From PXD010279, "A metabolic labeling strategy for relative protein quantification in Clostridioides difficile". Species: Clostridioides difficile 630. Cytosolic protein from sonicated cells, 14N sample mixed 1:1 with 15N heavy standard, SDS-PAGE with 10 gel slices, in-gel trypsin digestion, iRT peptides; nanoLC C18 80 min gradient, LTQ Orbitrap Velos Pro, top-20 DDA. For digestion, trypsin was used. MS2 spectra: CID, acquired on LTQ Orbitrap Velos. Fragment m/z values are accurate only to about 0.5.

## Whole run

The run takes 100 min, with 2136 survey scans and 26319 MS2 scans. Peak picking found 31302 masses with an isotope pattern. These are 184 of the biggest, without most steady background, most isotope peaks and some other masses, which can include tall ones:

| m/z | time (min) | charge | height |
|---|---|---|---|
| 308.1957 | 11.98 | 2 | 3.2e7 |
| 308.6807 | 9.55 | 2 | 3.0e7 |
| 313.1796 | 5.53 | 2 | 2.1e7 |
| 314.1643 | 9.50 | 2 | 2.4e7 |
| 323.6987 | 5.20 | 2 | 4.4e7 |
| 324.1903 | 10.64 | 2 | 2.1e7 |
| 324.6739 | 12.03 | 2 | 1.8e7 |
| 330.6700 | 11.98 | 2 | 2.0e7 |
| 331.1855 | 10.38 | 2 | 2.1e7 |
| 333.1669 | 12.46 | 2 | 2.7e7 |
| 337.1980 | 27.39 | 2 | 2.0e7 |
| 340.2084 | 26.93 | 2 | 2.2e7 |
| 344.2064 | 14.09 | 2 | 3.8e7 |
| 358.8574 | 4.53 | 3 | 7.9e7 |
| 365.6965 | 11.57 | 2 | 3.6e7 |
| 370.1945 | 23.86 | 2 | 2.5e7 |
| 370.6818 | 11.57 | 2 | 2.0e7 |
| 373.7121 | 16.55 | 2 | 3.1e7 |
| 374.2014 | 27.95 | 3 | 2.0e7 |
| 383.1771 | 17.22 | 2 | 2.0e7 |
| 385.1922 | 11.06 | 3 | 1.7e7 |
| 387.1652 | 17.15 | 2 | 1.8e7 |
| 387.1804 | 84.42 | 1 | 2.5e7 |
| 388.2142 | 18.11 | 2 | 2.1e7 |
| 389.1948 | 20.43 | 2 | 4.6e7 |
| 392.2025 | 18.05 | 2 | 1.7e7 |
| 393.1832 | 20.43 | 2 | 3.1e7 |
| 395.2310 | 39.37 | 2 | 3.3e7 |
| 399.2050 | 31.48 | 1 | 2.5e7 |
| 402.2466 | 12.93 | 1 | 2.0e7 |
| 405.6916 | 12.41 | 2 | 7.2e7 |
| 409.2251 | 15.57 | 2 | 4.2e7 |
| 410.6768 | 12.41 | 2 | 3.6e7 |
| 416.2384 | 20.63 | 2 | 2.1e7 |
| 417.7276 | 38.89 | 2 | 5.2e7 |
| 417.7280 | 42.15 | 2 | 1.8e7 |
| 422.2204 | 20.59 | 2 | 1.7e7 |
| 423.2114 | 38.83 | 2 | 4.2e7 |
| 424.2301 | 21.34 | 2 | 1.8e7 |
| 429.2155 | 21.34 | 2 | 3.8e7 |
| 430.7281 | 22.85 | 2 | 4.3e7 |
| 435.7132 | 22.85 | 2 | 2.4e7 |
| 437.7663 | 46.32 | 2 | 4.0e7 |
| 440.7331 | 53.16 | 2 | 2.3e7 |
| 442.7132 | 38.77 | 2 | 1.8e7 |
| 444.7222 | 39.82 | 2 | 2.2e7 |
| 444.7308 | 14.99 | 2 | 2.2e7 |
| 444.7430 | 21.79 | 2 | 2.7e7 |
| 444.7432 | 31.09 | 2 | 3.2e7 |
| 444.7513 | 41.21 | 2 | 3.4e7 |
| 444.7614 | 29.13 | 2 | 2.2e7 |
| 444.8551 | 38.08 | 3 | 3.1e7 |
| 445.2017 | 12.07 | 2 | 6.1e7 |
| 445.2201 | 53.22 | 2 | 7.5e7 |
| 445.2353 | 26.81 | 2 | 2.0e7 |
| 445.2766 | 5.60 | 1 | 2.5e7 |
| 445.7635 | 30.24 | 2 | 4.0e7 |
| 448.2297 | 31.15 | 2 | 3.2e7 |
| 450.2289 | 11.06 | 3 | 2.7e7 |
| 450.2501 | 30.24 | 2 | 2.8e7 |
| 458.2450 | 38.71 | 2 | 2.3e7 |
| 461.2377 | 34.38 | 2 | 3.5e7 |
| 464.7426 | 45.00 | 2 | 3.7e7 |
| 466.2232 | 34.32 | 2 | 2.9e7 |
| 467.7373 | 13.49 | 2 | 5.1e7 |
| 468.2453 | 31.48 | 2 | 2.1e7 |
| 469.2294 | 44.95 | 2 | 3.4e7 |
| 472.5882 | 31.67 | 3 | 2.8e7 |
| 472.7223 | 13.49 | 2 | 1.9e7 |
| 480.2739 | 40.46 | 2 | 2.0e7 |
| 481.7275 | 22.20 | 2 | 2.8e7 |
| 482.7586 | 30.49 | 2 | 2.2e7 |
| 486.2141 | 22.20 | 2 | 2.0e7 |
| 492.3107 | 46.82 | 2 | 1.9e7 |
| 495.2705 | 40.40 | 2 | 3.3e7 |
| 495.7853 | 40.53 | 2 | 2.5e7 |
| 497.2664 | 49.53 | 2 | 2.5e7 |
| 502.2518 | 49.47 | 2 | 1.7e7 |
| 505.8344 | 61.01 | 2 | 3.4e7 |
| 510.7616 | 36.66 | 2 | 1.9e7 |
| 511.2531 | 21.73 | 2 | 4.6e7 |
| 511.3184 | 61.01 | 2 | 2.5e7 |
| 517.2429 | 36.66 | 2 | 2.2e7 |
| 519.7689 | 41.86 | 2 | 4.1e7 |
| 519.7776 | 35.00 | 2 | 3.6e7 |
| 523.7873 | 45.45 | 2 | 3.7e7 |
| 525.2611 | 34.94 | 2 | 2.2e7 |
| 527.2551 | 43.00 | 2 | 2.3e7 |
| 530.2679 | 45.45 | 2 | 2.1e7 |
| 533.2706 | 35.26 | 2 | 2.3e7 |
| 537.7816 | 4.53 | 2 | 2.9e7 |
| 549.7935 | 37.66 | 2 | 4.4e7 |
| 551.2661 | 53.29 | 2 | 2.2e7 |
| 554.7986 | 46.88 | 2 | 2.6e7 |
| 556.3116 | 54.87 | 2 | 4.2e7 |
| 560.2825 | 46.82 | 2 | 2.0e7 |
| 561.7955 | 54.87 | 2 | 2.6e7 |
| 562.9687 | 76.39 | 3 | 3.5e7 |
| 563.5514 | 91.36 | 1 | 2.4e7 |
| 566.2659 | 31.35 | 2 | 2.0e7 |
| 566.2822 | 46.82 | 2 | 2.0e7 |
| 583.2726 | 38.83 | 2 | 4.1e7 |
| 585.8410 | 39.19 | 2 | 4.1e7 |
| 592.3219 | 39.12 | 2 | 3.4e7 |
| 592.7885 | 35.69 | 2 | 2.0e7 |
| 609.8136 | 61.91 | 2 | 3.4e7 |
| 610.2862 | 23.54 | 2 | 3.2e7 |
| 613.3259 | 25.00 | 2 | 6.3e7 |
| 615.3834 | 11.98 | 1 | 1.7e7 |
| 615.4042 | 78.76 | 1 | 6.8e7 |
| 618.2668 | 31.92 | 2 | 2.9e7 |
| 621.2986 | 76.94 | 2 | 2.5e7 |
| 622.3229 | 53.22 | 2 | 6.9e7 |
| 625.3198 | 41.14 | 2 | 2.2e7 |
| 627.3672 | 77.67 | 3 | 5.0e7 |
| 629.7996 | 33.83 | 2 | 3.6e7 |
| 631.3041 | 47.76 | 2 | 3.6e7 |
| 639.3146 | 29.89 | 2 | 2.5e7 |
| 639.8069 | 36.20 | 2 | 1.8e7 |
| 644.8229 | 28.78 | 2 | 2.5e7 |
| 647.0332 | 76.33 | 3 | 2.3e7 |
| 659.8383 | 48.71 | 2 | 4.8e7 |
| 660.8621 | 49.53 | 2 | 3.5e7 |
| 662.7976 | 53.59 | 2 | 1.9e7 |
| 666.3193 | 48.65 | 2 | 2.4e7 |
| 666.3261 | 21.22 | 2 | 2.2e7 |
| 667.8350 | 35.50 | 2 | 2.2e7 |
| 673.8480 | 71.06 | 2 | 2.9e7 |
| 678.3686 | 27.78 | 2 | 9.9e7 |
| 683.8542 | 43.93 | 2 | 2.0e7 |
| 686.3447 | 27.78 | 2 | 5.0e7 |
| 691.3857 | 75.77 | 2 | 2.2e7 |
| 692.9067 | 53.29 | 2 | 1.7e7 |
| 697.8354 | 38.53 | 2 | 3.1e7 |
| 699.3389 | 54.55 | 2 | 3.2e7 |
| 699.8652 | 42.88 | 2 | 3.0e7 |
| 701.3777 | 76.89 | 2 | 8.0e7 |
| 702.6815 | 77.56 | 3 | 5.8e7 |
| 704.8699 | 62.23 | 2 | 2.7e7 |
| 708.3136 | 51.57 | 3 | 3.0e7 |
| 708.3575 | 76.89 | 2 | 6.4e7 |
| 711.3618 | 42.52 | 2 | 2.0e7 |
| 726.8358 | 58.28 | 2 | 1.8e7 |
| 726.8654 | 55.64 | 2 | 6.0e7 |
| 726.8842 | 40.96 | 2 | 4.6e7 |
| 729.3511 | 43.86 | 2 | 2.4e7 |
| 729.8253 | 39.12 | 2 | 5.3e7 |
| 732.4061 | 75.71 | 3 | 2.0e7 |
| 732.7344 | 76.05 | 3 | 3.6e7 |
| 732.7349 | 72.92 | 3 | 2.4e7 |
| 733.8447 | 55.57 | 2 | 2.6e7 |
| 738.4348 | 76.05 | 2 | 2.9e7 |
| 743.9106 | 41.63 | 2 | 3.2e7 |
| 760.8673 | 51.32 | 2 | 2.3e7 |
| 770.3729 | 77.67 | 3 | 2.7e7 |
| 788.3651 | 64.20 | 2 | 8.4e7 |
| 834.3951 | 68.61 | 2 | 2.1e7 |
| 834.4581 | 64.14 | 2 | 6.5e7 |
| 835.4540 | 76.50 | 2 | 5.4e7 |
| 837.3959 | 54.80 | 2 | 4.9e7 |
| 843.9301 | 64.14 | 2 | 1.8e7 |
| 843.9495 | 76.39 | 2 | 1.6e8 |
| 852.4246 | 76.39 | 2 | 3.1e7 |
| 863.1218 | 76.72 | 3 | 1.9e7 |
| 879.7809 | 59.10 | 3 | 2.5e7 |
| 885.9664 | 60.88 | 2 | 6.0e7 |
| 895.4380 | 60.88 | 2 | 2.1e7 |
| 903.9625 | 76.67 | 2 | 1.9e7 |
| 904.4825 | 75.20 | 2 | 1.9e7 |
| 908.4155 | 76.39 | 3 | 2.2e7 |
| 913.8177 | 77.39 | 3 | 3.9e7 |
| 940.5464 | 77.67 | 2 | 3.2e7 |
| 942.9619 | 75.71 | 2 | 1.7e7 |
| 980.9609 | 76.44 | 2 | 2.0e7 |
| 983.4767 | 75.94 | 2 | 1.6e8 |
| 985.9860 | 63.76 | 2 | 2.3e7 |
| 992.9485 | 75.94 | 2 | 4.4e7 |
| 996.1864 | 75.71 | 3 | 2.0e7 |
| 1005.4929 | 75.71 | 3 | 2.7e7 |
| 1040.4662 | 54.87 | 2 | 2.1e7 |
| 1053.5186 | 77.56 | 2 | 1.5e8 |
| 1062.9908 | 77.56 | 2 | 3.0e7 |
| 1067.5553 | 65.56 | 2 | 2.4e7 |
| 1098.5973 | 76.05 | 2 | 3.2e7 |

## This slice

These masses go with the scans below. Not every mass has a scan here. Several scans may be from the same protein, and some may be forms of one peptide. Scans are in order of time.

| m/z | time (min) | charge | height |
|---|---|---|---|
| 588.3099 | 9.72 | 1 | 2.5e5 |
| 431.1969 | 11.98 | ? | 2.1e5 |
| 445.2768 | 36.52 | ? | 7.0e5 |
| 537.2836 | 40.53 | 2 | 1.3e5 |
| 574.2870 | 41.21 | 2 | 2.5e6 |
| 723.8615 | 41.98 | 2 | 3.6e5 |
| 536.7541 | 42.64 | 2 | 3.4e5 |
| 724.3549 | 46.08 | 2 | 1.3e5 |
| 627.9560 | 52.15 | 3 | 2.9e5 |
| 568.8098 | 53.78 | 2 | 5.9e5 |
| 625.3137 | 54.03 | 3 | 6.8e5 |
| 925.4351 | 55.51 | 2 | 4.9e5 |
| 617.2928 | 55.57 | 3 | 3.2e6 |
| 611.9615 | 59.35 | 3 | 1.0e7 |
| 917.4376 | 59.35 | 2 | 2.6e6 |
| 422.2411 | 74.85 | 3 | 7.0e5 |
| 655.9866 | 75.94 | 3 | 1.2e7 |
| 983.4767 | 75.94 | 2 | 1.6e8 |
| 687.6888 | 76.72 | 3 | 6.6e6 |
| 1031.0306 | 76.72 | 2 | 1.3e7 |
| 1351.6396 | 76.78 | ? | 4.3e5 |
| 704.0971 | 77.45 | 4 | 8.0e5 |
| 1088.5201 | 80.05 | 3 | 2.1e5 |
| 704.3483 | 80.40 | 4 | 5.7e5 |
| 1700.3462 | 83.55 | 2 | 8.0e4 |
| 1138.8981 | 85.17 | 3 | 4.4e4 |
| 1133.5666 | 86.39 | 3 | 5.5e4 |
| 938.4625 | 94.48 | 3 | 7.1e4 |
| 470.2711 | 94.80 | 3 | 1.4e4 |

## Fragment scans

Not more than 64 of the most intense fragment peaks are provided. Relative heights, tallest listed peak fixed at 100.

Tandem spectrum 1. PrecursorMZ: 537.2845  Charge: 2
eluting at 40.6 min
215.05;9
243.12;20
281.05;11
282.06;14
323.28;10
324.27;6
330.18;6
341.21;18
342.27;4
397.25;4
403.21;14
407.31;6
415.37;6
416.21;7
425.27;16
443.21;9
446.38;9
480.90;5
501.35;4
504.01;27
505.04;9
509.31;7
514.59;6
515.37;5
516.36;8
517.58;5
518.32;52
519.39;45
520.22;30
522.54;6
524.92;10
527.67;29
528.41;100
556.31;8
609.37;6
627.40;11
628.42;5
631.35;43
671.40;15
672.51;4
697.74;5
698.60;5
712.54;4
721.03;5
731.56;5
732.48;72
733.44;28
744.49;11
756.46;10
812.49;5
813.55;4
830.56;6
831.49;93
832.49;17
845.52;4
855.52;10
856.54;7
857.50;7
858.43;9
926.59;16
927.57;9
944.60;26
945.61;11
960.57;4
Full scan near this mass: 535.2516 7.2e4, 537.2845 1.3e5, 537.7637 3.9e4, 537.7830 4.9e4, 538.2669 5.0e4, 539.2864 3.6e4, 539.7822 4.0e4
Peptide call: IESILDGNGR - firm
Marked peaks: 403.21 [y4], 518.32 [y5], 631.35 [y6], 744.49 [y7], 831.49 [y8], 416.21 [y8++], 960.57 [y9], 480.90 [y9++], 243.12 [b2], 330.18 [b3], 443.21 [b4], 556.31 [b5], 671.40 [b6], 425.27 [b4-H2O], 415.37 [a4], 528.41 [precursor-H2O++], 672.51 [b6 M+1], 832.49 [y8 M+1]

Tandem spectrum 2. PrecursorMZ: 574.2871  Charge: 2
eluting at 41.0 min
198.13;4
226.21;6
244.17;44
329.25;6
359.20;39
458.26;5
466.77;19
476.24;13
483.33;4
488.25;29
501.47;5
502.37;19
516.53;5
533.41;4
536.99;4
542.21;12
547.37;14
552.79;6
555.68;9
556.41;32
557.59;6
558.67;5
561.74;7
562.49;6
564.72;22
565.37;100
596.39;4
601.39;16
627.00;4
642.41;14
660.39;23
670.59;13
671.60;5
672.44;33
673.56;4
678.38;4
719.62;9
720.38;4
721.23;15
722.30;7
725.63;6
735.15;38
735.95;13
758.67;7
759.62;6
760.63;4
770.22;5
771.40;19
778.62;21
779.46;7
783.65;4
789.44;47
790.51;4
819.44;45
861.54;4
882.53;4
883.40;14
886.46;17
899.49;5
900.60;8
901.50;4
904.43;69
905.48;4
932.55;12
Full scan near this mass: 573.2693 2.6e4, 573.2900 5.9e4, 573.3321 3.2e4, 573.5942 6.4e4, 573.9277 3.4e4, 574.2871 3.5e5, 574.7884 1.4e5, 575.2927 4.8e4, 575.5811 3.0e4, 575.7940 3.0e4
Peptide call: GSALM(+15.99)ALEDPK - firm
Marked peaks: 244.17 [y2], 359.20 [y3], 488.25 [y4], 601.39 [y5], 672.44 [y6], 819.44 [y7], 932.55 [y8], 466.77 [y8++], 502.37 [y9++], 329.25 [b4], 476.24 [b5], 547.37 [b6], 660.39 [b7], 789.44 [b8], 904.43 [b9], 226.21 [y2-H2O], 198.13 [b3-H2O], 458.26 [b5-H2O], 642.41 [b7-H2O], 771.40 [b8-H2O], 886.46 [b9-H2O], 565.37 [precursor-H2O++], 673.56 [y6 M+1], 790.51 [b8 M+1], 905.48 [b9 M+1]

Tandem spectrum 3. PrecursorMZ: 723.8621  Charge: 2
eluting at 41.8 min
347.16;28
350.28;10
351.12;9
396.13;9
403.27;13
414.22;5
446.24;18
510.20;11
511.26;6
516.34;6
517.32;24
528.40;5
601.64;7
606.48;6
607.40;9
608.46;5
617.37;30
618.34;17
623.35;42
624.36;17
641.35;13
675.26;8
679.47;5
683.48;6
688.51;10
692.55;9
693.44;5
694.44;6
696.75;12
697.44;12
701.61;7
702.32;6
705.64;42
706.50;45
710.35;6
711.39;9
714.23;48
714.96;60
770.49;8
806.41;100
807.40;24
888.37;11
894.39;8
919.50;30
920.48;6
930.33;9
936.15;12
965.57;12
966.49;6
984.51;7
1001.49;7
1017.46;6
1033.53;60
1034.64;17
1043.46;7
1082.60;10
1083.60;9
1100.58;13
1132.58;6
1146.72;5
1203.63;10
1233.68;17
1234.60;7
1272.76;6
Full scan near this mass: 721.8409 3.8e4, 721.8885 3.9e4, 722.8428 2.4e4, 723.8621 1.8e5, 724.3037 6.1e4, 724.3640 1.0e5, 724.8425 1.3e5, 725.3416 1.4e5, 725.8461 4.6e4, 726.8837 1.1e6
Peptide call: ENGINLSTTAVGDR - firm
Marked peaks: 347.16 [y3], 446.24 [y4], 517.32 [y5], 618.34 [y6], 806.41 [y8], 919.50 [y9], 1033.53 [y10], 1146.72 [y11], 1203.63 [y12], 414.22 [b4], 528.40 [b5], 641.35 [b6], 930.33 [b9], 1001.49 [b10], 1100.58 [b11], 1272.76 [b13], 702.32 [y7-NH3], 396.13 [b4-H2O], 510.20 [b5-H2O], 623.35 [b6-H2O], 710.35 [b7-H2O], 711.39 [b7-NH3], 984.51 [b10-NH3], 1082.60 [b11-H2O], 714.96 [precursor-H2O++], 807.40 [y8 M+1], 920.48 [y9 M+1], 1034.64 [y10 M+1]

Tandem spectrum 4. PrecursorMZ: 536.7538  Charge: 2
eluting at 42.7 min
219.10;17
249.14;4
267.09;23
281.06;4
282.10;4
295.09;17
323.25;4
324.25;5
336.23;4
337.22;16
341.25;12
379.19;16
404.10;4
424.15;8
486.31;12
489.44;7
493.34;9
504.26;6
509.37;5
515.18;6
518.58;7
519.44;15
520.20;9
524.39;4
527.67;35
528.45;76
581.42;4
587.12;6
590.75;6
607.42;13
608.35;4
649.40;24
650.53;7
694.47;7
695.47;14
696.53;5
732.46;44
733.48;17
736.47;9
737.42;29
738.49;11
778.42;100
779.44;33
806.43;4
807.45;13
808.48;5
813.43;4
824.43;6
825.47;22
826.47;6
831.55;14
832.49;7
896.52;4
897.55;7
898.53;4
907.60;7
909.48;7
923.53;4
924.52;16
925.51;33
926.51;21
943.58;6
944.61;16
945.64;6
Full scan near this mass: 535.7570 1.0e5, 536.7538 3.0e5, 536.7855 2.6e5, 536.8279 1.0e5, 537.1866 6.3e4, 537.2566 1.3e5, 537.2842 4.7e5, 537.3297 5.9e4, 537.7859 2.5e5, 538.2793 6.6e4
Peptide call: YMEYPEIK - firm
Marked peaks: 486.31 [y4], 649.40 [y5], 778.42 [y6], 909.48 [y7], 295.09 [b2], 424.15 [b3], 587.12 [b4], 813.43 [b6], 267.09 [a2], 527.67 [precursor-H2O++], 650.53 [y5 M+1], 779.44 [y6 M+1]

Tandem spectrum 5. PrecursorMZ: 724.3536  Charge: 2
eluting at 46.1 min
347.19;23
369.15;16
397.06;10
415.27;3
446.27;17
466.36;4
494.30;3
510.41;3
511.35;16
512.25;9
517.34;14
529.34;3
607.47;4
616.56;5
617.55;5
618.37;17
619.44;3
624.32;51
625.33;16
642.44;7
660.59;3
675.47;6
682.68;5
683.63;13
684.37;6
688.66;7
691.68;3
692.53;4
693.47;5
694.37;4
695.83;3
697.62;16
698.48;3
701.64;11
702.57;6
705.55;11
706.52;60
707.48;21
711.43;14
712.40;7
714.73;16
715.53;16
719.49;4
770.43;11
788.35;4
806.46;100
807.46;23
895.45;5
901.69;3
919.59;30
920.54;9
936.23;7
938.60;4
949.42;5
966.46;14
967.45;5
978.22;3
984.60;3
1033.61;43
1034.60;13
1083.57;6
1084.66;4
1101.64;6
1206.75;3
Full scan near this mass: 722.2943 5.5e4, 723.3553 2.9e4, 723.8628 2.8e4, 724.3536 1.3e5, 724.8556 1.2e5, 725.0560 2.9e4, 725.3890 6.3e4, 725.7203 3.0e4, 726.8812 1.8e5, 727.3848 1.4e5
Relative to scan 3, the neutral mass is about 0.98 Da heavier. Recurring here: scan 3's y3, y4, y5, y6, y8, y9 and y10.
Peptide call: EN(+0.98)GINLSTTAVGDR - good
Marked peaks: 347.19 [y3], 446.27 [y4], 517.34 [y5], 618.37 [y6], 719.49 [y7], 806.46 [y8], 919.59 [y9], 1033.61 [y10], 415.27 [b4], 529.34 [b5], 642.44 [b6], 1101.64 [b11], 788.35 [y8-H2O], 511.35 [b5-H2O], 624.32 [b6-H2O], 711.43 [b7-H2O], 984.60 [b10-H2O], 1083.57 [b11-H2O], 619.44 [y6 M+1], 807.46 [y8 M+1], 920.54 [y9 M+1], 1034.60 [y10 M+1]

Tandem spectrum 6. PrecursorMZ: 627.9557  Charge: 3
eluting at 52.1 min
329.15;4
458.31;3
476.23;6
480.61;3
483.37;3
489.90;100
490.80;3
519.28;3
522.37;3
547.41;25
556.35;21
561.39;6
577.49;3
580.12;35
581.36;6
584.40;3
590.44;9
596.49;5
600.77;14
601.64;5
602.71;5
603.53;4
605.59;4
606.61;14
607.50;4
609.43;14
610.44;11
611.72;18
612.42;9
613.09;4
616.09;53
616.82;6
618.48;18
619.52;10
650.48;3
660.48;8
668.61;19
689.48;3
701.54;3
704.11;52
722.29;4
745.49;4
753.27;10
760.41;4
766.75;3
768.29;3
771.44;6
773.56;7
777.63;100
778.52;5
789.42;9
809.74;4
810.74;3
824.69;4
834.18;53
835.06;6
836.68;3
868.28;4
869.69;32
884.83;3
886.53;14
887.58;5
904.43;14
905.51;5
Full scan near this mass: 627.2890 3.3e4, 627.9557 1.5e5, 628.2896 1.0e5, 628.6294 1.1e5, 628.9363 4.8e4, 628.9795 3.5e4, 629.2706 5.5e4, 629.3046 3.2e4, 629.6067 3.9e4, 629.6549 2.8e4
Relative to scan 2, this peptide measures about 734.29 Da heavier. Shared peaks include that scan's b4, b5, b7, b8 and b9. Moved by the same mass, divided by the ion's charge: that scan's y8++ to 834.18 (y14++ here), y9++ to 869.69 (y15++ here).
Peptide call: GSALM(+15.99)ALEDPKSEW(+31.99)GDK - fair
Marked peaks: 753.27 [y6], 489.90 [y8++], 611.72 [y10++], 668.61 [y11++], 704.11 [y12++], 777.63 [y13++], 834.18 [y14++], 869.69 [y15++], 580.12 [y15+++], 329.15 [b4], 476.23 [b5], 660.48 [b7], 789.42 [b8], 904.43 [b9], 886.53 [b9-H2O], 547.41 [y9++ or b6], 556.35 [b11-H2O++ or y14+++], 887.58 [b9-H2O M+1], 905.51 [b9 M+1]

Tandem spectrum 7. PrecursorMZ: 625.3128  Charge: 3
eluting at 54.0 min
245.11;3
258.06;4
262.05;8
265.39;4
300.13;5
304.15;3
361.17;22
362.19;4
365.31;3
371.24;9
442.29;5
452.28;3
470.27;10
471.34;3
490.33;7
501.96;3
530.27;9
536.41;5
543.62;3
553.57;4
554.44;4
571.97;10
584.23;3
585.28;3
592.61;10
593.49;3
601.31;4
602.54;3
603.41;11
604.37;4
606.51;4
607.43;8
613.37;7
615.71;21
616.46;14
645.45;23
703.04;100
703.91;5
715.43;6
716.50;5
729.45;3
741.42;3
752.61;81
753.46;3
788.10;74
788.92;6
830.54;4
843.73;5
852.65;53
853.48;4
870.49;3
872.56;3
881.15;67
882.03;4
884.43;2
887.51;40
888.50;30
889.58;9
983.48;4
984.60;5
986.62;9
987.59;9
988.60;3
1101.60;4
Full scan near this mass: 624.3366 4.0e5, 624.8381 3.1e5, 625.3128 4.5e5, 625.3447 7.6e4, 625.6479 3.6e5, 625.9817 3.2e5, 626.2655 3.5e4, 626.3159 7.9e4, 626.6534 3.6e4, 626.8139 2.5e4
Peptide call: LGEAVDFANIDKAPEER - firm
Marked peaks: 304.15 [y2], 530.27 [y4], 601.31 [y5], 729.45 [y6], 536.41 [y9++], 571.97 [y10++], 645.45 [y11++], 703.04 [y12++], 752.61 [y13++], 788.10 [y14++], 852.65 [y15++], 881.15 [y16++], 300.13 [b3], 371.24 [b4], 470.27 [b5], 585.28 [b6], 584.23 [y5-NH3], 452.28 [b5-H2O], 471.34 [b5 M+1]

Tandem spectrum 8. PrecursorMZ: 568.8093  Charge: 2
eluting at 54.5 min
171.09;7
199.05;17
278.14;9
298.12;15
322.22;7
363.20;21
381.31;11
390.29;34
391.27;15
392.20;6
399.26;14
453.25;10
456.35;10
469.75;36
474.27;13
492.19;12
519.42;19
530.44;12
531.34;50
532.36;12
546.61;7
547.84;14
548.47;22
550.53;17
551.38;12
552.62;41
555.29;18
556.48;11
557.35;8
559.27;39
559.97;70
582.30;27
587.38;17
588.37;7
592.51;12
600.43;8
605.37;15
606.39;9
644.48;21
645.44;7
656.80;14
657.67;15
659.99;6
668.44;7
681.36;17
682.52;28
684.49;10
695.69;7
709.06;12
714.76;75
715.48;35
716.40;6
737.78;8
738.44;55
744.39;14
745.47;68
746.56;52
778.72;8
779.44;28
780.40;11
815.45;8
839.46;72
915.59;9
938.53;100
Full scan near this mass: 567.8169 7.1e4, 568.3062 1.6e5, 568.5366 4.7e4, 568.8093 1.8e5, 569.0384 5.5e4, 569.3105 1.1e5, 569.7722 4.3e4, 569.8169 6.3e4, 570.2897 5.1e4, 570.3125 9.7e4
Peptide call: VVVTGVEMFR - firm
Marked peaks: 322.22 [y2], 453.25 [y3], 582.30 [y4], 681.36 [y5], 738.44 [y6], 839.46 [y7], 938.53 [y8], 469.75 [y8++], 519.42 [y9++], 199.05 [b2], 298.12 [b3], 399.26 [b4], 456.35 [b5], 555.29 [b6], 684.49 [b7], 815.45 [b8], 381.31 [b4-H2O], 171.09 [a2], 559.97 [precursor-H2O++]

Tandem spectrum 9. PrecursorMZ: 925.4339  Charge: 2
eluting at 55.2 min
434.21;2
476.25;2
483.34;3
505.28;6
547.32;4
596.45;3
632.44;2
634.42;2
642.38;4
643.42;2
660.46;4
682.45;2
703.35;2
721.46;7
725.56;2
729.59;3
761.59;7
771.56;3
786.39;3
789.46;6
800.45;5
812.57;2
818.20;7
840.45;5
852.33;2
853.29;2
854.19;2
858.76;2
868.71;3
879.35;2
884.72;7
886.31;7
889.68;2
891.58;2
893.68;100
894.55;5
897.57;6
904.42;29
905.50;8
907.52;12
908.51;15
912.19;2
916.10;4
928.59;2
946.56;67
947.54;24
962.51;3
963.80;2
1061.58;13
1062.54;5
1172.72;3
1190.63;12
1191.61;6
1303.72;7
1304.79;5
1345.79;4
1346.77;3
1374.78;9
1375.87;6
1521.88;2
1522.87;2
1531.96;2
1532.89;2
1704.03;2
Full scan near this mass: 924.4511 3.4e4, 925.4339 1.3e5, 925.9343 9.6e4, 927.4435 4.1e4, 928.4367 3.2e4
Compared with scan 2, the neutral mass is about 702.29 Da heavier. Shared peaks include that scan's b5, b6, b7, b8 and b9. Moved by the same mass: that scan's y2 to 946.56 (y8 here), y3 to 1061.58 (y9 here), y4 to 1190.63 (y10 here), y5 to 1303.72 (y11 here), y6 to 1374.78 (y12 here).
Peptide call: GSALM(+15.99)ALEDPKSEWGDK - firm
Marked peaks: 505.28 [y4], 634.42 [y5], 721.46 [y6], 946.56 [y8], 1061.58 [y9], 1190.63 [y10], 1303.72 [y11], 1374.78 [y12], 1521.88 [y13], 818.20 [y14++], 476.25 [b5], 547.32 [b6], 660.46 [b7], 789.46 [b8], 904.42 [b9], 1345.79 [b13], 703.35 [y6-H2O], 928.59 [y8-H2O], 1172.72 [y10-H2O], 642.38 [b7-H2O], 771.56 [b8-H2O], 632.44 [a7], 905.50 [b9 M+1], 947.54 [y8 M+1], 1062.54 [y9 M+1], 1191.61 [y10 M+1], 1304.79 [y11 M+1], 1346.77 [b13 M+1], 1375.87 [y12 M+1], 1522.87 [y13 M+1]

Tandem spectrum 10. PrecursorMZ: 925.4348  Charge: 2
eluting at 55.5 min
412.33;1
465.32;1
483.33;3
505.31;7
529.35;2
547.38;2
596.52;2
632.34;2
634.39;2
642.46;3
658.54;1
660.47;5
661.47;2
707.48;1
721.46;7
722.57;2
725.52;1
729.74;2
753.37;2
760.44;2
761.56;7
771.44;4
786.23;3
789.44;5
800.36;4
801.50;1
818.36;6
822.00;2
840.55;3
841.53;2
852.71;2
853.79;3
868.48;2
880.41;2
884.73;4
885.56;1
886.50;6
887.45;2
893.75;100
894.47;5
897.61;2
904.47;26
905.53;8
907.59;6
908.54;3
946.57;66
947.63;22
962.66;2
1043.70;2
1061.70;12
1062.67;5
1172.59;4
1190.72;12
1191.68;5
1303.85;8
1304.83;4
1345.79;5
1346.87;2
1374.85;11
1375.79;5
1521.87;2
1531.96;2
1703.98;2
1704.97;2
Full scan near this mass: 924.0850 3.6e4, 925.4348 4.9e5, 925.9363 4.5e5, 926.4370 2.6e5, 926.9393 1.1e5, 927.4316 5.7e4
The same precursor as scan 9 and at about the same time. The peaks in common include that scan's y4, y5, y6, y8, y9, y10, y11 and y12.
Peptide call: GSALM(+15.99)ALEDPKSEWGDK - firm
Marked peaks: 505.31 [y4], 634.39 [y5], 721.46 [y6], 946.57 [y8], 1061.70 [y9], 1190.72 [y10], 1303.85 [y11], 1374.85 [y12], 853.79 [y15++], 547.38 [b6], 660.47 [b7], 789.44 [b8], 904.47 [b9], 1345.79 [b13], 1531.96 [b14], 1172.59 [y10-H2O], 642.46 [b7-H2O], 771.44 [b8-H2O], 886.50 [b9-H2O], 661.47 [b7 M+1], 722.57 [y6 M+1], 887.45 [b9-H2O M+1], 905.53 [b9 M+1], 947.63 [y8 M+1], 1062.67 [y9 M+1], 1191.68 [y10 M+1], 1304.83 [y11 M+1], 1346.87 [b13 M+1], 1375.79 [y12 M+1]

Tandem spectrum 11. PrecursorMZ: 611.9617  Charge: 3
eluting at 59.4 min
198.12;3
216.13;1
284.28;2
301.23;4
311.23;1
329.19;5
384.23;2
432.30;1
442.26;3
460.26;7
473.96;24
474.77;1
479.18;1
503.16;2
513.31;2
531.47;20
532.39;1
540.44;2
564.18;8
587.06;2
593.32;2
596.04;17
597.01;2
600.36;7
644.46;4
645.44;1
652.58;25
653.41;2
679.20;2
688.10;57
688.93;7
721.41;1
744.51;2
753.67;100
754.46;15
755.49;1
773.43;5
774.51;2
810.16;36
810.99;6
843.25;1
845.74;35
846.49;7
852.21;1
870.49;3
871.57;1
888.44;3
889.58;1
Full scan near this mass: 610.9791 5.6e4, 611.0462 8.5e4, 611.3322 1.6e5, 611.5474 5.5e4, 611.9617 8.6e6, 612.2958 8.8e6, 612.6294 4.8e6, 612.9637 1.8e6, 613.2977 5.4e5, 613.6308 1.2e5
Compared with scan 9, this peptide measures about 15.99 Da lighter. Moved by the same mass, divided by the ion's charge: scan 9's b5 to 460.26, b7 to 644.46, b8 to 773.43, b9 to 888.44, y14++ to 810.16.
Peptide call: GSALMALEDPKSEWGDK - firm
Marked peaks: 473.96 [y8++], 531.47 [y9++], 596.04 [y10++], 652.58 [y11++], 688.10 [y12++], 753.67 [y13++], 810.16 [y14++], 845.74 [y15++], 329.19 [b4], 460.26 [b5], 644.46 [b7], 773.43 [b8], 888.44 [b9], 744.51 [y13-H2O++], 198.12 [b3-H2O], 442.26 [b5-H2O], 513.31 [b6-H2O], 870.49 [b9-H2O], 645.44 [b7 M+1], 774.51 [b8 M+1], 871.57 [b9-H2O M+1], 889.58 [b9 M+1]

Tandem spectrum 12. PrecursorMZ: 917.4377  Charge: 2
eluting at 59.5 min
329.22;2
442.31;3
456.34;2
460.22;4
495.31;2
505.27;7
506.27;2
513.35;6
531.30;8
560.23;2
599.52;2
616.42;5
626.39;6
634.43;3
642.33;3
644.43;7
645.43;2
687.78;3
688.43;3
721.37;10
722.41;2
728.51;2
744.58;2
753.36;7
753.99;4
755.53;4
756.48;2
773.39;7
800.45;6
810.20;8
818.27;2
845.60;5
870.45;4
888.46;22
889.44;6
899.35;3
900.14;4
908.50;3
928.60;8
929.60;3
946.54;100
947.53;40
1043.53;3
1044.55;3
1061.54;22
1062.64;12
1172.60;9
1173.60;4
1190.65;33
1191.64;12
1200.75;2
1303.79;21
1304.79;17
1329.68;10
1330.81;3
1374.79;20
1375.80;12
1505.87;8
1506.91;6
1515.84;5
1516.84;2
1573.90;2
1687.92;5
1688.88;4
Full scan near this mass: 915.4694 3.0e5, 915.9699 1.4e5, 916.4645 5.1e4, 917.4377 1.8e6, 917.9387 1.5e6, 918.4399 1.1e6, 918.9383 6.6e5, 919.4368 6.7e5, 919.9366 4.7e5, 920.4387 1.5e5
Same neutral mass as scan 11, in a different charge state and at about the same time. Shared peaks include scan 11's b4, b5, b7, b8, b9, y13++, y14++ and y15++.
Peptide call: GSALMALEDPKSEWGDK - firm
Marked peaks: 505.27 [y4], 634.43 [y5], 721.37 [y6], 946.54 [y8], 1061.54 [y9], 1190.65 [y10], 1303.79 [y11], 1374.79 [y12], 1505.87 [y13], 753.36 [y13++], 810.20 [y14++], 845.60 [y15++], 329.22 [b4], 460.22 [b5], 531.30 [b6], 644.43 [b7], 773.39 [b8], 888.46 [b9], 1200.75 [b12], 1329.68 [b13], 1515.84 [b14], 1687.92 [b16], 928.60 [y8-H2O], 1043.53 [y9-H2O], 1172.60 [y10-H2O], 442.31 [b5-H2O], 513.35 [b6-H2O], 626.39 [b7-H2O], 755.53 [b8-H2O], 870.45 [b9-H2O], 908.50 [precursor-H2O++], 506.27 [y4 M+1], 645.43 [b7 M+1], 722.41 [y6 M+1], 756.48 [b8-H2O M+1], 889.44 [b9 M+1], 929.60 [y8-H2O M+1], 947.53 [y8 M+1], 1062.64 [y9 M+1], 1191.64 [y10 M+1], 1304.79 [y11 M+1], 1330.81 [b13 M+1], 1375.80 [y12 M+1], 1506.91 [y13 M+1], 1516.84 [b14 M+1], 1688.88 [b16 M+1]

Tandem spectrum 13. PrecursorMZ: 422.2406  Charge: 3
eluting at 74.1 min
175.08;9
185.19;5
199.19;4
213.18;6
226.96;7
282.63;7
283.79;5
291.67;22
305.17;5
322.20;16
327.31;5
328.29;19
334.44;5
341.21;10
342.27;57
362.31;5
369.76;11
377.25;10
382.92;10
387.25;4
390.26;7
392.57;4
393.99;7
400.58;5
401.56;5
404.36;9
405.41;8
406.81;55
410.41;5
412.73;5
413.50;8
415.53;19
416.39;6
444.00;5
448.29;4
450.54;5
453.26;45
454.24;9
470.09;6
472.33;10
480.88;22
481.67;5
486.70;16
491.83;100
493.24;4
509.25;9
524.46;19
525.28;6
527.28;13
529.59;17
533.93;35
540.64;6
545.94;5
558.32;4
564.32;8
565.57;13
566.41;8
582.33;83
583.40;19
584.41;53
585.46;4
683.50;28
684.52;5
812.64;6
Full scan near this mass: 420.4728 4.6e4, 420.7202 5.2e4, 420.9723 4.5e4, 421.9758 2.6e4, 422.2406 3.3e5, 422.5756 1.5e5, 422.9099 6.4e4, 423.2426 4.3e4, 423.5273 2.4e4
Against scan 8, this peptide measures about 128.10 Da heavier. The peaks in common include scan 8's y2, y3 and y4. Shifted by that mass: that scan's b2 to 327.31 (b3 here), b4 to 527.28 (b5 here), b5 to 584.41 (b6 here), b6 to 683.50 (b7 here), b7 to 812.64 (b8 here).
Peptide call: KVVVTGVEMFR - firm
Marked peaks: 175.08 [y1], 322.20 [y2], 453.26 [y3], 582.33 [y4], 291.67 [y4++], 341.21 [y5++], 369.76 [y6++], 327.31 [b3], 527.28 [b5], 584.41 [b6], 683.50 [b7], 342.27 [b7++], 812.64 [b8], 406.81 [b8++], 472.33 [b9++], 545.94 [b10++], 305.17 [y2-NH3], 564.32 [y4-H2O], 454.24 [y3 M+1], 583.40 [y4 M+1], 585.46 [b6 M+1], 684.52 [b7 M+1]

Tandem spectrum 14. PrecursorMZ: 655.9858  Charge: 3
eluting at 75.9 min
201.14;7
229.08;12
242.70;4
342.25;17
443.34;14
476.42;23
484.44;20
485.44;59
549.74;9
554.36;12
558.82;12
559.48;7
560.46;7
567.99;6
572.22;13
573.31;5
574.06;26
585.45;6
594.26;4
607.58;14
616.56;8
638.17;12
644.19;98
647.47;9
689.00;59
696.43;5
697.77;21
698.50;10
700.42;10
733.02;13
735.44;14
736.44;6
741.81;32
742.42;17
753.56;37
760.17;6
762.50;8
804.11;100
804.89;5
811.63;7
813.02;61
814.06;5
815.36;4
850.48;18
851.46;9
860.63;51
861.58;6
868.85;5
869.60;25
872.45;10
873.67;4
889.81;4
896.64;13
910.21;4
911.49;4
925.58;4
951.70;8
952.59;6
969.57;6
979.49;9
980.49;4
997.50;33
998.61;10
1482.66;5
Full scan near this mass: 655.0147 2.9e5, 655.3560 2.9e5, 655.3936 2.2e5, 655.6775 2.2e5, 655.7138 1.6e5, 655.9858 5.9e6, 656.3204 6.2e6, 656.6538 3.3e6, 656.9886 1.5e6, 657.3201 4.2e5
Peptide call: DLLTEYDFPGDDTPIVR - firm
Marked peaks: 484.44 [y4], 242.70 [y4++], 585.45 [y5], 700.42 [y6], 815.36 [y7], 872.45 [y8], 969.57 [y9], 485.44 [y9++], 558.82 [y10++], 616.56 [y11++], 697.77 [y12++], 762.50 [y13++], 813.02 [y14++], 869.60 [y15++], 229.08 [b2], 342.25 [b3], 443.34 [b4], 572.22 [b5], 735.44 [b6], 850.48 [b7], 997.50 [b8], 1482.66 [b13], 741.81 [b13++], 896.64 [b16++], 476.42 [y9-H2O++], 607.58 [y11-H2O++], 689.00 [y12-H2O++], 753.56 [y13-H2O++], 804.11 [y14-H2O++], 860.63 [y15-H2O++], 554.36 [b5-H2O], 979.49 [b8-H2O], 733.02 [b13-H2O++], 201.14 [a2], 573.31 [b5 M+1], 736.44 [b6 M+1], 851.46 [b7 M+1], 980.49 [b8-H2O M+1], 998.61 [b8 M+1]

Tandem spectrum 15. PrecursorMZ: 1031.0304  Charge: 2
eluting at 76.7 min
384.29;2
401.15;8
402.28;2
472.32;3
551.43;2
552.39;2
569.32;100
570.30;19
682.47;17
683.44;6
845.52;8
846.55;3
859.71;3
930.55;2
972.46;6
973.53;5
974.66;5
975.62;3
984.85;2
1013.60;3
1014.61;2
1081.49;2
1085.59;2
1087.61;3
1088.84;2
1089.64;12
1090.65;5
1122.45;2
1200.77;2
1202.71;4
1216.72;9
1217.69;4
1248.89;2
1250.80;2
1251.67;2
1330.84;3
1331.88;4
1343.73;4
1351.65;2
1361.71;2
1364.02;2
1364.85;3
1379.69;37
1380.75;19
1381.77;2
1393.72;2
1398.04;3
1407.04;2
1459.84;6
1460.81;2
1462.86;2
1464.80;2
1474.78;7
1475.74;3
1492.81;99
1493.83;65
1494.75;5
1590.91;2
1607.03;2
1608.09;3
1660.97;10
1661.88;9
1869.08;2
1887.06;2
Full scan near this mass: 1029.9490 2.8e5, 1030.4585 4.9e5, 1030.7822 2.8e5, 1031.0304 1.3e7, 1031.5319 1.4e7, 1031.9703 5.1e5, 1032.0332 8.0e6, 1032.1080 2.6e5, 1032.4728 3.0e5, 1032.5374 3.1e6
Peptide call: IVELFEQIDEYIPAPER - firm
Marked peaks: 401.15 [y3], 472.32 [y4], 569.32 [y5], 682.47 [y6], 845.52 [y7], 1089.64 [y9], 1202.71 [y10], 1330.84 [y11], 1459.84 [y12], 1607.03 [y13], 859.71 [b7], 972.46 [b8], 1087.61 [b9], 1216.72 [b10], 1379.69 [b11], 1492.81 [b12], 1660.97 [b14], 1887.06 [b16], 384.29 [y3-NH3], 1474.78 [b12-H2O], 402.28 [y3 M+1], 570.30 [y5 M+1], 683.44 [y6 M+1], 846.55 [y7 M+1], 1090.65 [y9 M+1], 1217.69 [b10 M+1], 1380.75 [b11 M+1], 1460.81 [y12 M+1], 1493.83 [b12 M+1], 1661.88 [b14 M+1]

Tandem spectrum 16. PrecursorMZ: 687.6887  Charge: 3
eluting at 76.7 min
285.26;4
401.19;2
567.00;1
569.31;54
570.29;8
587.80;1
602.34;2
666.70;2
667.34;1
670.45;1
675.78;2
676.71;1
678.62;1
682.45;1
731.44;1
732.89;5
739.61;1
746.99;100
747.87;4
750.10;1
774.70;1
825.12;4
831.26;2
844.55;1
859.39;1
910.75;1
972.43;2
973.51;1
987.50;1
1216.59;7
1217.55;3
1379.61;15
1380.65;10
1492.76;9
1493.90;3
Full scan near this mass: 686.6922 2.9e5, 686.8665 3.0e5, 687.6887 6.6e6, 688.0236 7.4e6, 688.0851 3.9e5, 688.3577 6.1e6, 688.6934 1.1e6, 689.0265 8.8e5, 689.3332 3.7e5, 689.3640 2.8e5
The same neutral mass as scan 15, in a different charge state and at about the same time. The peaks in common include that scan's b10, b11, b12, y3 and y5.
Peptide call: IVELFEQIDEYIPAPER - firm
Marked peaks: 401.19 [y3], 569.31 [y5], 285.26 [y5++], 602.34 [b5], 1216.59 [b10], 1379.61 [b11], 1492.76 [b12], 746.99 [b12++], 570.29 [y5 M+1], 1217.55 [b10 M+1], 1380.65 [b11 M+1], 1493.90 [b12 M+1]

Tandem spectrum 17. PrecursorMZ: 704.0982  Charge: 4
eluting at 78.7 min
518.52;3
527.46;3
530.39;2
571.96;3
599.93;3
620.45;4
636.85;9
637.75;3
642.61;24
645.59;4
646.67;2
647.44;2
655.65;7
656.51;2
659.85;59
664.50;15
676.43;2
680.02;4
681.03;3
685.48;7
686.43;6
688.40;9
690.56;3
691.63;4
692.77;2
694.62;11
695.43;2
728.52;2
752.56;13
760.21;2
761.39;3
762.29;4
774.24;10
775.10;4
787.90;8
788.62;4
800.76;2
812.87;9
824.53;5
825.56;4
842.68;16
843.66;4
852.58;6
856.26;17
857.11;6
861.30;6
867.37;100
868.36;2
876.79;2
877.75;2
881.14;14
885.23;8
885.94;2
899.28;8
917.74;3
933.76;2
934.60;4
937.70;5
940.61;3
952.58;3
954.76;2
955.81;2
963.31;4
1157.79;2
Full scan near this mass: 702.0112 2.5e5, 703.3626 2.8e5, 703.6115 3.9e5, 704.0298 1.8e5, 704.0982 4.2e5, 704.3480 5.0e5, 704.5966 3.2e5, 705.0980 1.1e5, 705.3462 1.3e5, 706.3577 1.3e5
Against scan 7, this peptide measures about 939.45 Da heavier. The peaks in common include that scan's y4, y13++ and y16++.
Peptide call: TLYDRYQLGEAVDFANIDKAPEER - good
Marked peaks: 530.39 [y4], 752.56 [y13++], 881.14 [y16++], 812.87 [y21+++], 867.37 [y22+++]

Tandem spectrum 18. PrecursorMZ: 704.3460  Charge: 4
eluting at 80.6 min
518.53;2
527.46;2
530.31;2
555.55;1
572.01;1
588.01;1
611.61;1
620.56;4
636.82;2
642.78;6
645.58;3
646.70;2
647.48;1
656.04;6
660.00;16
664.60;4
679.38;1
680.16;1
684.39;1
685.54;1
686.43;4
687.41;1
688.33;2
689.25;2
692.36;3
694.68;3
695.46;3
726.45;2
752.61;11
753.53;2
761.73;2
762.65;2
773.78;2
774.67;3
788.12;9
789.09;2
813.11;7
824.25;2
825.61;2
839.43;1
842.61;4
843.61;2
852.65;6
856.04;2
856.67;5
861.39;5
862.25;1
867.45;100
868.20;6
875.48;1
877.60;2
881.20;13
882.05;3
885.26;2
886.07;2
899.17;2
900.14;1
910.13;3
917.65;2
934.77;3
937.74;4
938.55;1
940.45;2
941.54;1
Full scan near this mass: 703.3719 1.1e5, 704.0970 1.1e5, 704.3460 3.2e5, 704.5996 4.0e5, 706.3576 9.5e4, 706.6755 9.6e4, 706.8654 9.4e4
Peptide call: TLYDRYQLGEAVDFAN(+0.98)IDKAPEER - tentative; TLYDRYQLGEAVDFANIDKAPEER isolated at M+1 - speculative
Marked peaks, taking the likeliest candidate: 752.61 [y13++], 788.12 [y14++], 867.45 [y22+++], 881.20 [y16++ or b23+++]

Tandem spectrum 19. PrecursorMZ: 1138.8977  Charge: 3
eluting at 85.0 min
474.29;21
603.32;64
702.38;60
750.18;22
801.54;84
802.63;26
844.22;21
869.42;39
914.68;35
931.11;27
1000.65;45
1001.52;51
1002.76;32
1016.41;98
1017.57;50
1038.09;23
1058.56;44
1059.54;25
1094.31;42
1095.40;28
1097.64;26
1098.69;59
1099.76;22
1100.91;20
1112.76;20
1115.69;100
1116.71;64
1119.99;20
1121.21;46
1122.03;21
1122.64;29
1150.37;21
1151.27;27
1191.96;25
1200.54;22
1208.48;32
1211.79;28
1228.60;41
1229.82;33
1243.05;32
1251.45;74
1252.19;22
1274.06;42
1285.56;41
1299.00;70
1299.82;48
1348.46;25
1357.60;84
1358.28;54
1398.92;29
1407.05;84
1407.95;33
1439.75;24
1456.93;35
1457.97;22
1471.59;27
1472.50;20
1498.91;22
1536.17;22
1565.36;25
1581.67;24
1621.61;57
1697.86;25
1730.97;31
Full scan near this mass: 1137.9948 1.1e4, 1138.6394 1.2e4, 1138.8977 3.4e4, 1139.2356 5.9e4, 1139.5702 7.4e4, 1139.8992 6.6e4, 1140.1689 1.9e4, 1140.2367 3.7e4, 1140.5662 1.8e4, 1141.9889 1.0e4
Peptide call: LPEGIEMVM(+15.99)PGDNVTMEVDLINSIVVEEGLR - good; LPEGIEM(+15.99)VMPGDNVTMEVDLINSIVVEEGLR - speculative
Marked peaks, taking the likeliest candidate: 474.29 [y4], 603.32 [y5], 702.38 [y6], 801.54 [y7], 914.68 [y8], 1001.52 [y9], 1115.69 [y10], 1228.60 [y11], 1456.93 [y13], 1200.54 [y22++], 1274.06 [y23++], 869.42 [b8], 1016.41 [b9], 1285.56 [b12], 1094.31 [b20++], 1150.37 [b21++], 1251.45 [b23++], 1357.60 [b25++], 1407.05 [b26++], 1471.59 [b27++], 1536.17 [b28++], 1097.64 [y10-H2O], 1439.75 [y13-NH3], 1581.67 [b15-H2O], 802.63 [y7 M+1], 1017.57 [b9 M+1], 1116.71 [y10 M+1], 1457.97 [y13 M+1]

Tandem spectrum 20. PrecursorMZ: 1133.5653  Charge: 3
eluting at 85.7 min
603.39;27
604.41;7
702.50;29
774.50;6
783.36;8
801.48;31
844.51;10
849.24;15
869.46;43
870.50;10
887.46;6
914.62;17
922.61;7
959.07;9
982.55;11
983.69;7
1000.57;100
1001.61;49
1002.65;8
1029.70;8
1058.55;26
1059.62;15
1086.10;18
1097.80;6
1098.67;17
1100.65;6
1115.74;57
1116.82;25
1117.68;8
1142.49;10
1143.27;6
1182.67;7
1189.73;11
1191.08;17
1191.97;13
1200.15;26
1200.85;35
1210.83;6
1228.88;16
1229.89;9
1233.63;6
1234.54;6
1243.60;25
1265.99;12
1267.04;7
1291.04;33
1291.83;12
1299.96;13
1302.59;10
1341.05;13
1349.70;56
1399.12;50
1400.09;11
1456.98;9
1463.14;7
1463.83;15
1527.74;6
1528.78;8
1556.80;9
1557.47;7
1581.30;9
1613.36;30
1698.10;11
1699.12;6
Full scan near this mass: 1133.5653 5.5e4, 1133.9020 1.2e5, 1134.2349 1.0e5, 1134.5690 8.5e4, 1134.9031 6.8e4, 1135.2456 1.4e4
Relative to scan 19, this peptide measures about 16.00 Da lighter. The peaks in common include scan 19's y5, y6, y7, y8, y9, y10, y11 and y13. Moved by the same mass, divided by the ion's charge: that scan's b9 to 1000.57, b20++ to 1086.10, b26++ to 1399.12, b28++ to 1527.74, y23++ to 1265.99.
Peptide call: LPEGIEMVMPGDNVTMEVDLINSIVVEEGLR - good
Marked peaks: 603.39 [y5], 702.50 [y6], 801.48 [y7], 914.62 [y8], 1001.61 [y9], 1115.74 [y10], 1228.88 [y11], 1456.98 [y13], 959.07 [y17++], 1265.99 [y23++], 869.46 [b8], 1000.57 [b9], 922.61 [b17++], 1029.70 [b19++], 1086.10 [b20++], 1299.96 [b24++], 1399.12 [b26++], 1527.74 [b28++], 1098.67 [y10-NH3], 1210.83 [y11-H2O], 982.55 [b9-H2O], 849.24 [b16-H2O++], 1291.04 [b24-H2O++], 604.41 [y5 M+1], 870.50 [b8 M+1], 1002.65 [y9 M+1], 1116.82 [y10 M+1], 1229.89 [y11 M+1]

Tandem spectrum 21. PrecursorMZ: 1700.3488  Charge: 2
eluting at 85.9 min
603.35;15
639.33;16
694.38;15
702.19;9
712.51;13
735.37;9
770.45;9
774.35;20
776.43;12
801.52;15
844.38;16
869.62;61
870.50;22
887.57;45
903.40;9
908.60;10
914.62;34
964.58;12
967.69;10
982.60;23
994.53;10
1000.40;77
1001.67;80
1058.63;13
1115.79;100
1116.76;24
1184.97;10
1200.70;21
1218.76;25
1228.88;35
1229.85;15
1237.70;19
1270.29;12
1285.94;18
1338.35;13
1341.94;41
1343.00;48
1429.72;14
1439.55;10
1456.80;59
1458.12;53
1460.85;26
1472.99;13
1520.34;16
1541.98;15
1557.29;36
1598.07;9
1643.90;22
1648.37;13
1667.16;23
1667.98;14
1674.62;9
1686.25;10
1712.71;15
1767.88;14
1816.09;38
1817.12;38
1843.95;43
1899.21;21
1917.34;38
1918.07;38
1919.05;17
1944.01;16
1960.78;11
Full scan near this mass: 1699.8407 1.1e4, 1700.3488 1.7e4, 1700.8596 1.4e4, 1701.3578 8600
Peptide call: LPEGIEMVMPGDNVTMEVDLINSIVVEEGLR isolated at M+1 - fair; LPEGIEMVMPGDNVTMEVDLIN(+0.98)SIVVEEGLR - speculative; LPEGIEMVMPGDN(+0.98)VTMEVDLINSIVVEEGLR - speculative
Marked peaks, taking the likeliest candidate: 603.35 [y5], 801.52 [y7], 914.62 [y8], 1001.67 [y9], 1115.79 [y10], 1228.88 [y11], 1341.94 [y12], 1456.80 [y13], 1816.09 [y16], 908.60 [y16++], 1917.34 [y17], 639.33 [b6], 770.45 [b7], 869.62 [b8], 1843.95 [b17], 1899.21 [y17-H2O], 982.60 [b9-H2O], 870.50 [b8 M+1], 1116.76 [y10 M+1], 1229.85 [y11 M+1], 1817.12 [y16 M+1]

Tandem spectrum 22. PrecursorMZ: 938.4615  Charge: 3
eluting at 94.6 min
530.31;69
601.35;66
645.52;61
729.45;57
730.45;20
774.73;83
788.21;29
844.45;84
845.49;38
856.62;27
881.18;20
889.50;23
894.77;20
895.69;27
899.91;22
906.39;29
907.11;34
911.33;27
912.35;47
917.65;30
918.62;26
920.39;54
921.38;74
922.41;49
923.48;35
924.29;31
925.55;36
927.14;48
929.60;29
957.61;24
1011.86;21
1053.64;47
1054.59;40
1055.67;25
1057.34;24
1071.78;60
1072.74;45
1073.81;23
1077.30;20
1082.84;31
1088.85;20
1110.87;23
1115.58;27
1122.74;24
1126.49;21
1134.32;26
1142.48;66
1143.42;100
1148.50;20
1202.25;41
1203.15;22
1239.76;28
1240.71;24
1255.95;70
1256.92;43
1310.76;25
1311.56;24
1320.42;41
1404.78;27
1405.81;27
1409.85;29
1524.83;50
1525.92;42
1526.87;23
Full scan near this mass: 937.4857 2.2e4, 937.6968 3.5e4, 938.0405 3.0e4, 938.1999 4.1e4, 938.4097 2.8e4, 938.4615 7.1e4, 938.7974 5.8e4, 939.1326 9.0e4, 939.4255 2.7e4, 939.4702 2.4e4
Relative to scan 7, this peptide measures about 939.45 Da heavier. The peaks in common include that scan's y4, y5, y6, y11++, y14++ and y16++. Moved by the same mass: scan 7's b3 to 1239.76 (b10 here), b4 to 1310.76 (b11 here), b5 to 1409.85 (b12 here), b6 to 1524.83 (b13 here).
Peptide call: TLYDRYQLGEAVDFANIDKAPEER - firm
Marked peaks: 530.31 [y4], 601.35 [y5], 729.45 [y6], 844.45 [y7], 957.61 [y8], 1071.78 [y9], 645.52 [y11++], 1404.78 [y12], 788.21 [y14++], 881.18 [y16++], 774.73 [y20+++], 1053.64 [b8], 1239.76 [b10], 1310.76 [b11], 1409.85 [b12], 1524.83 [b13], 1255.95 [b22++], 1320.42 [b23++], 1142.48 [b20++ or y10], 730.45 [y6 M+1], 845.49 [y7 M+1], 1054.59 [b8 M+1], 1072.74 [y9 M+1], 1240.71 [b10 M+1], 1311.56 [b11 M+1], 1405.81 [y12 M+1], 1525.92 [b13 M+1]

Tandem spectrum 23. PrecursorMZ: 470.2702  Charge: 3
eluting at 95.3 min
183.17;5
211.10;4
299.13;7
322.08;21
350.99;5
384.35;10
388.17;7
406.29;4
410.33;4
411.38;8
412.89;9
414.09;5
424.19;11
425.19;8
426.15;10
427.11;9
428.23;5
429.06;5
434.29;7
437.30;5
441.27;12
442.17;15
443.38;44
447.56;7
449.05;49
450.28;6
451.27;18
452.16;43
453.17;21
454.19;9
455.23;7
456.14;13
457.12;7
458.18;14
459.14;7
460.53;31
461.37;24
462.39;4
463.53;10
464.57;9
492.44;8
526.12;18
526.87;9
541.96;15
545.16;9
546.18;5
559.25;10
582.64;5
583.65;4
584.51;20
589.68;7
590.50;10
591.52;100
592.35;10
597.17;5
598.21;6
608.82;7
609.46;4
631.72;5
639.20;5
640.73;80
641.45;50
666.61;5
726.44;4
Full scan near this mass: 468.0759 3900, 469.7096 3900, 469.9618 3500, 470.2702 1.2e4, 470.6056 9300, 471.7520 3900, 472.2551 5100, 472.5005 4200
Compared with scan 13, this peptide measures about 144.09 Da heavier. Shared peaks include scan 13's b6. Shifted by that mass, divided by the ion's charge: that scan's y3 to 597.17 (y4 here), y4 to 726.44 (y5 here), y6++ to 442.17 (y7++ here).
Peptide call: KVVVTGVEM(+15.99)FRK - firm
Marked peaks: 597.17 [y4], 726.44 [y5], 442.17 [y7++], 492.44 [y8++], 541.96 [y9++], 591.52 [y10++], 640.73 [y11++], 426.15 [b4], 584.51 [b6], 211.10 [b2-NH3]

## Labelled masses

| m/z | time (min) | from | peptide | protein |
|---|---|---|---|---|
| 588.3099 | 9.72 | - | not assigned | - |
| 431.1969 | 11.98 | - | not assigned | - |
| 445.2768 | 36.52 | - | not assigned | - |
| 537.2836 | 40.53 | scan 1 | IESILDGNGR | glmM |
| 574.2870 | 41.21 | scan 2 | GSALM(+15.99)ALEDPK | tuf1 |
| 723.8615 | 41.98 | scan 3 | ENGINLSTTAVGDR | glmM |
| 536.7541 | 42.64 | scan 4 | YMEYPEIK | glmM |
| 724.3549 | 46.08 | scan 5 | EN(+0.98)GINLSTTAVGDR | glmM |
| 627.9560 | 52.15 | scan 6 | GSALM(+15.99)ALEDPKSEW(+31.99)GDK (uncertain) | tuf1, if the peptide is right |
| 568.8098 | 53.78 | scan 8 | VVVTGVEMFR | tuf1 |
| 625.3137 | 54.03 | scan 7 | LGEAVDFANIDKAPEER | tuf1 |
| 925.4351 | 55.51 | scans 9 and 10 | GSALM(+15.99)ALEDPKSEWGDK | tuf1 |
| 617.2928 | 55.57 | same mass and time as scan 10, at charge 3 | GSALM(+15.99)ALEDPKSEWGDK | tuf1 |
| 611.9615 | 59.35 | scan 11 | GSALMALEDPKSEWGDK | tuf1 |
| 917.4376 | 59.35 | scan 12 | GSALMALEDPKSEWGDK | tuf1 |
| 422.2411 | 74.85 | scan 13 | KVVVTGVEMFR | tuf1 |
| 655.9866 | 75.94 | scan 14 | DLLTEYDFPGDDTPIVR | tuf1 |
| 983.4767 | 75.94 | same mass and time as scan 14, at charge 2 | DLLTEYDFPGDDTPIVR | tuf1 |
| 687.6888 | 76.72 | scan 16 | IVELFEQIDEYIPAPER | tuf1 |
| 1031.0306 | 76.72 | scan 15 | IVELFEQIDEYIPAPER | tuf1 |
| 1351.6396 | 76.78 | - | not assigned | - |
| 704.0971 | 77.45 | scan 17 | TLYDRYQLGEAVDFANIDKAPEER | tuf1 |
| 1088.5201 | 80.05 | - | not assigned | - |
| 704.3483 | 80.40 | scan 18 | TLYDRYQLGEAVDFAN(+0.98)IDKAPEER (uncertain) | tuf1, if the peptide is right |
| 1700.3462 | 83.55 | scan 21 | LPEGIEMVMPGDNVTMEVDLINSIVVEEGLR isolated at M+1 (uncertain) | tuf1 |
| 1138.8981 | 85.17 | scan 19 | LPEGIEMVM(+15.99)PGDNVTMEVDLINSIVVEEGLR (site uncertain) | tuf1 |
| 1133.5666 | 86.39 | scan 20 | LPEGIEMVMPGDNVTMEVDLINSIVVEEGLR | tuf1 |
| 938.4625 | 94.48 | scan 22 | TLYDRYQLGEAVDFANIDKAPEER | tuf1 |
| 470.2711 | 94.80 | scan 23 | KVVVTGVEM(+15.99)FRK | tuf1 |

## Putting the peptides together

- Scans 1, 3, 4 and 5: 3 peptides of Phosphoglucosamine mutase (glmM, Q18CL0). These scans cover residues 296-309, 386-393 and 399-408 of its 448 residues.
- Scans 2, 7, 8, 9, 10, 11, 12, 13, 14, 15, 16, 17, 19, 20, 21, 22 and 23: 10 peptides of Elongation factor Tu (tuf1, Q18CE4). These scans cover residues 35-58, 157-207, 256-267 and 347-377 of its 397 residues. Scans 6 and 18 may belong here too.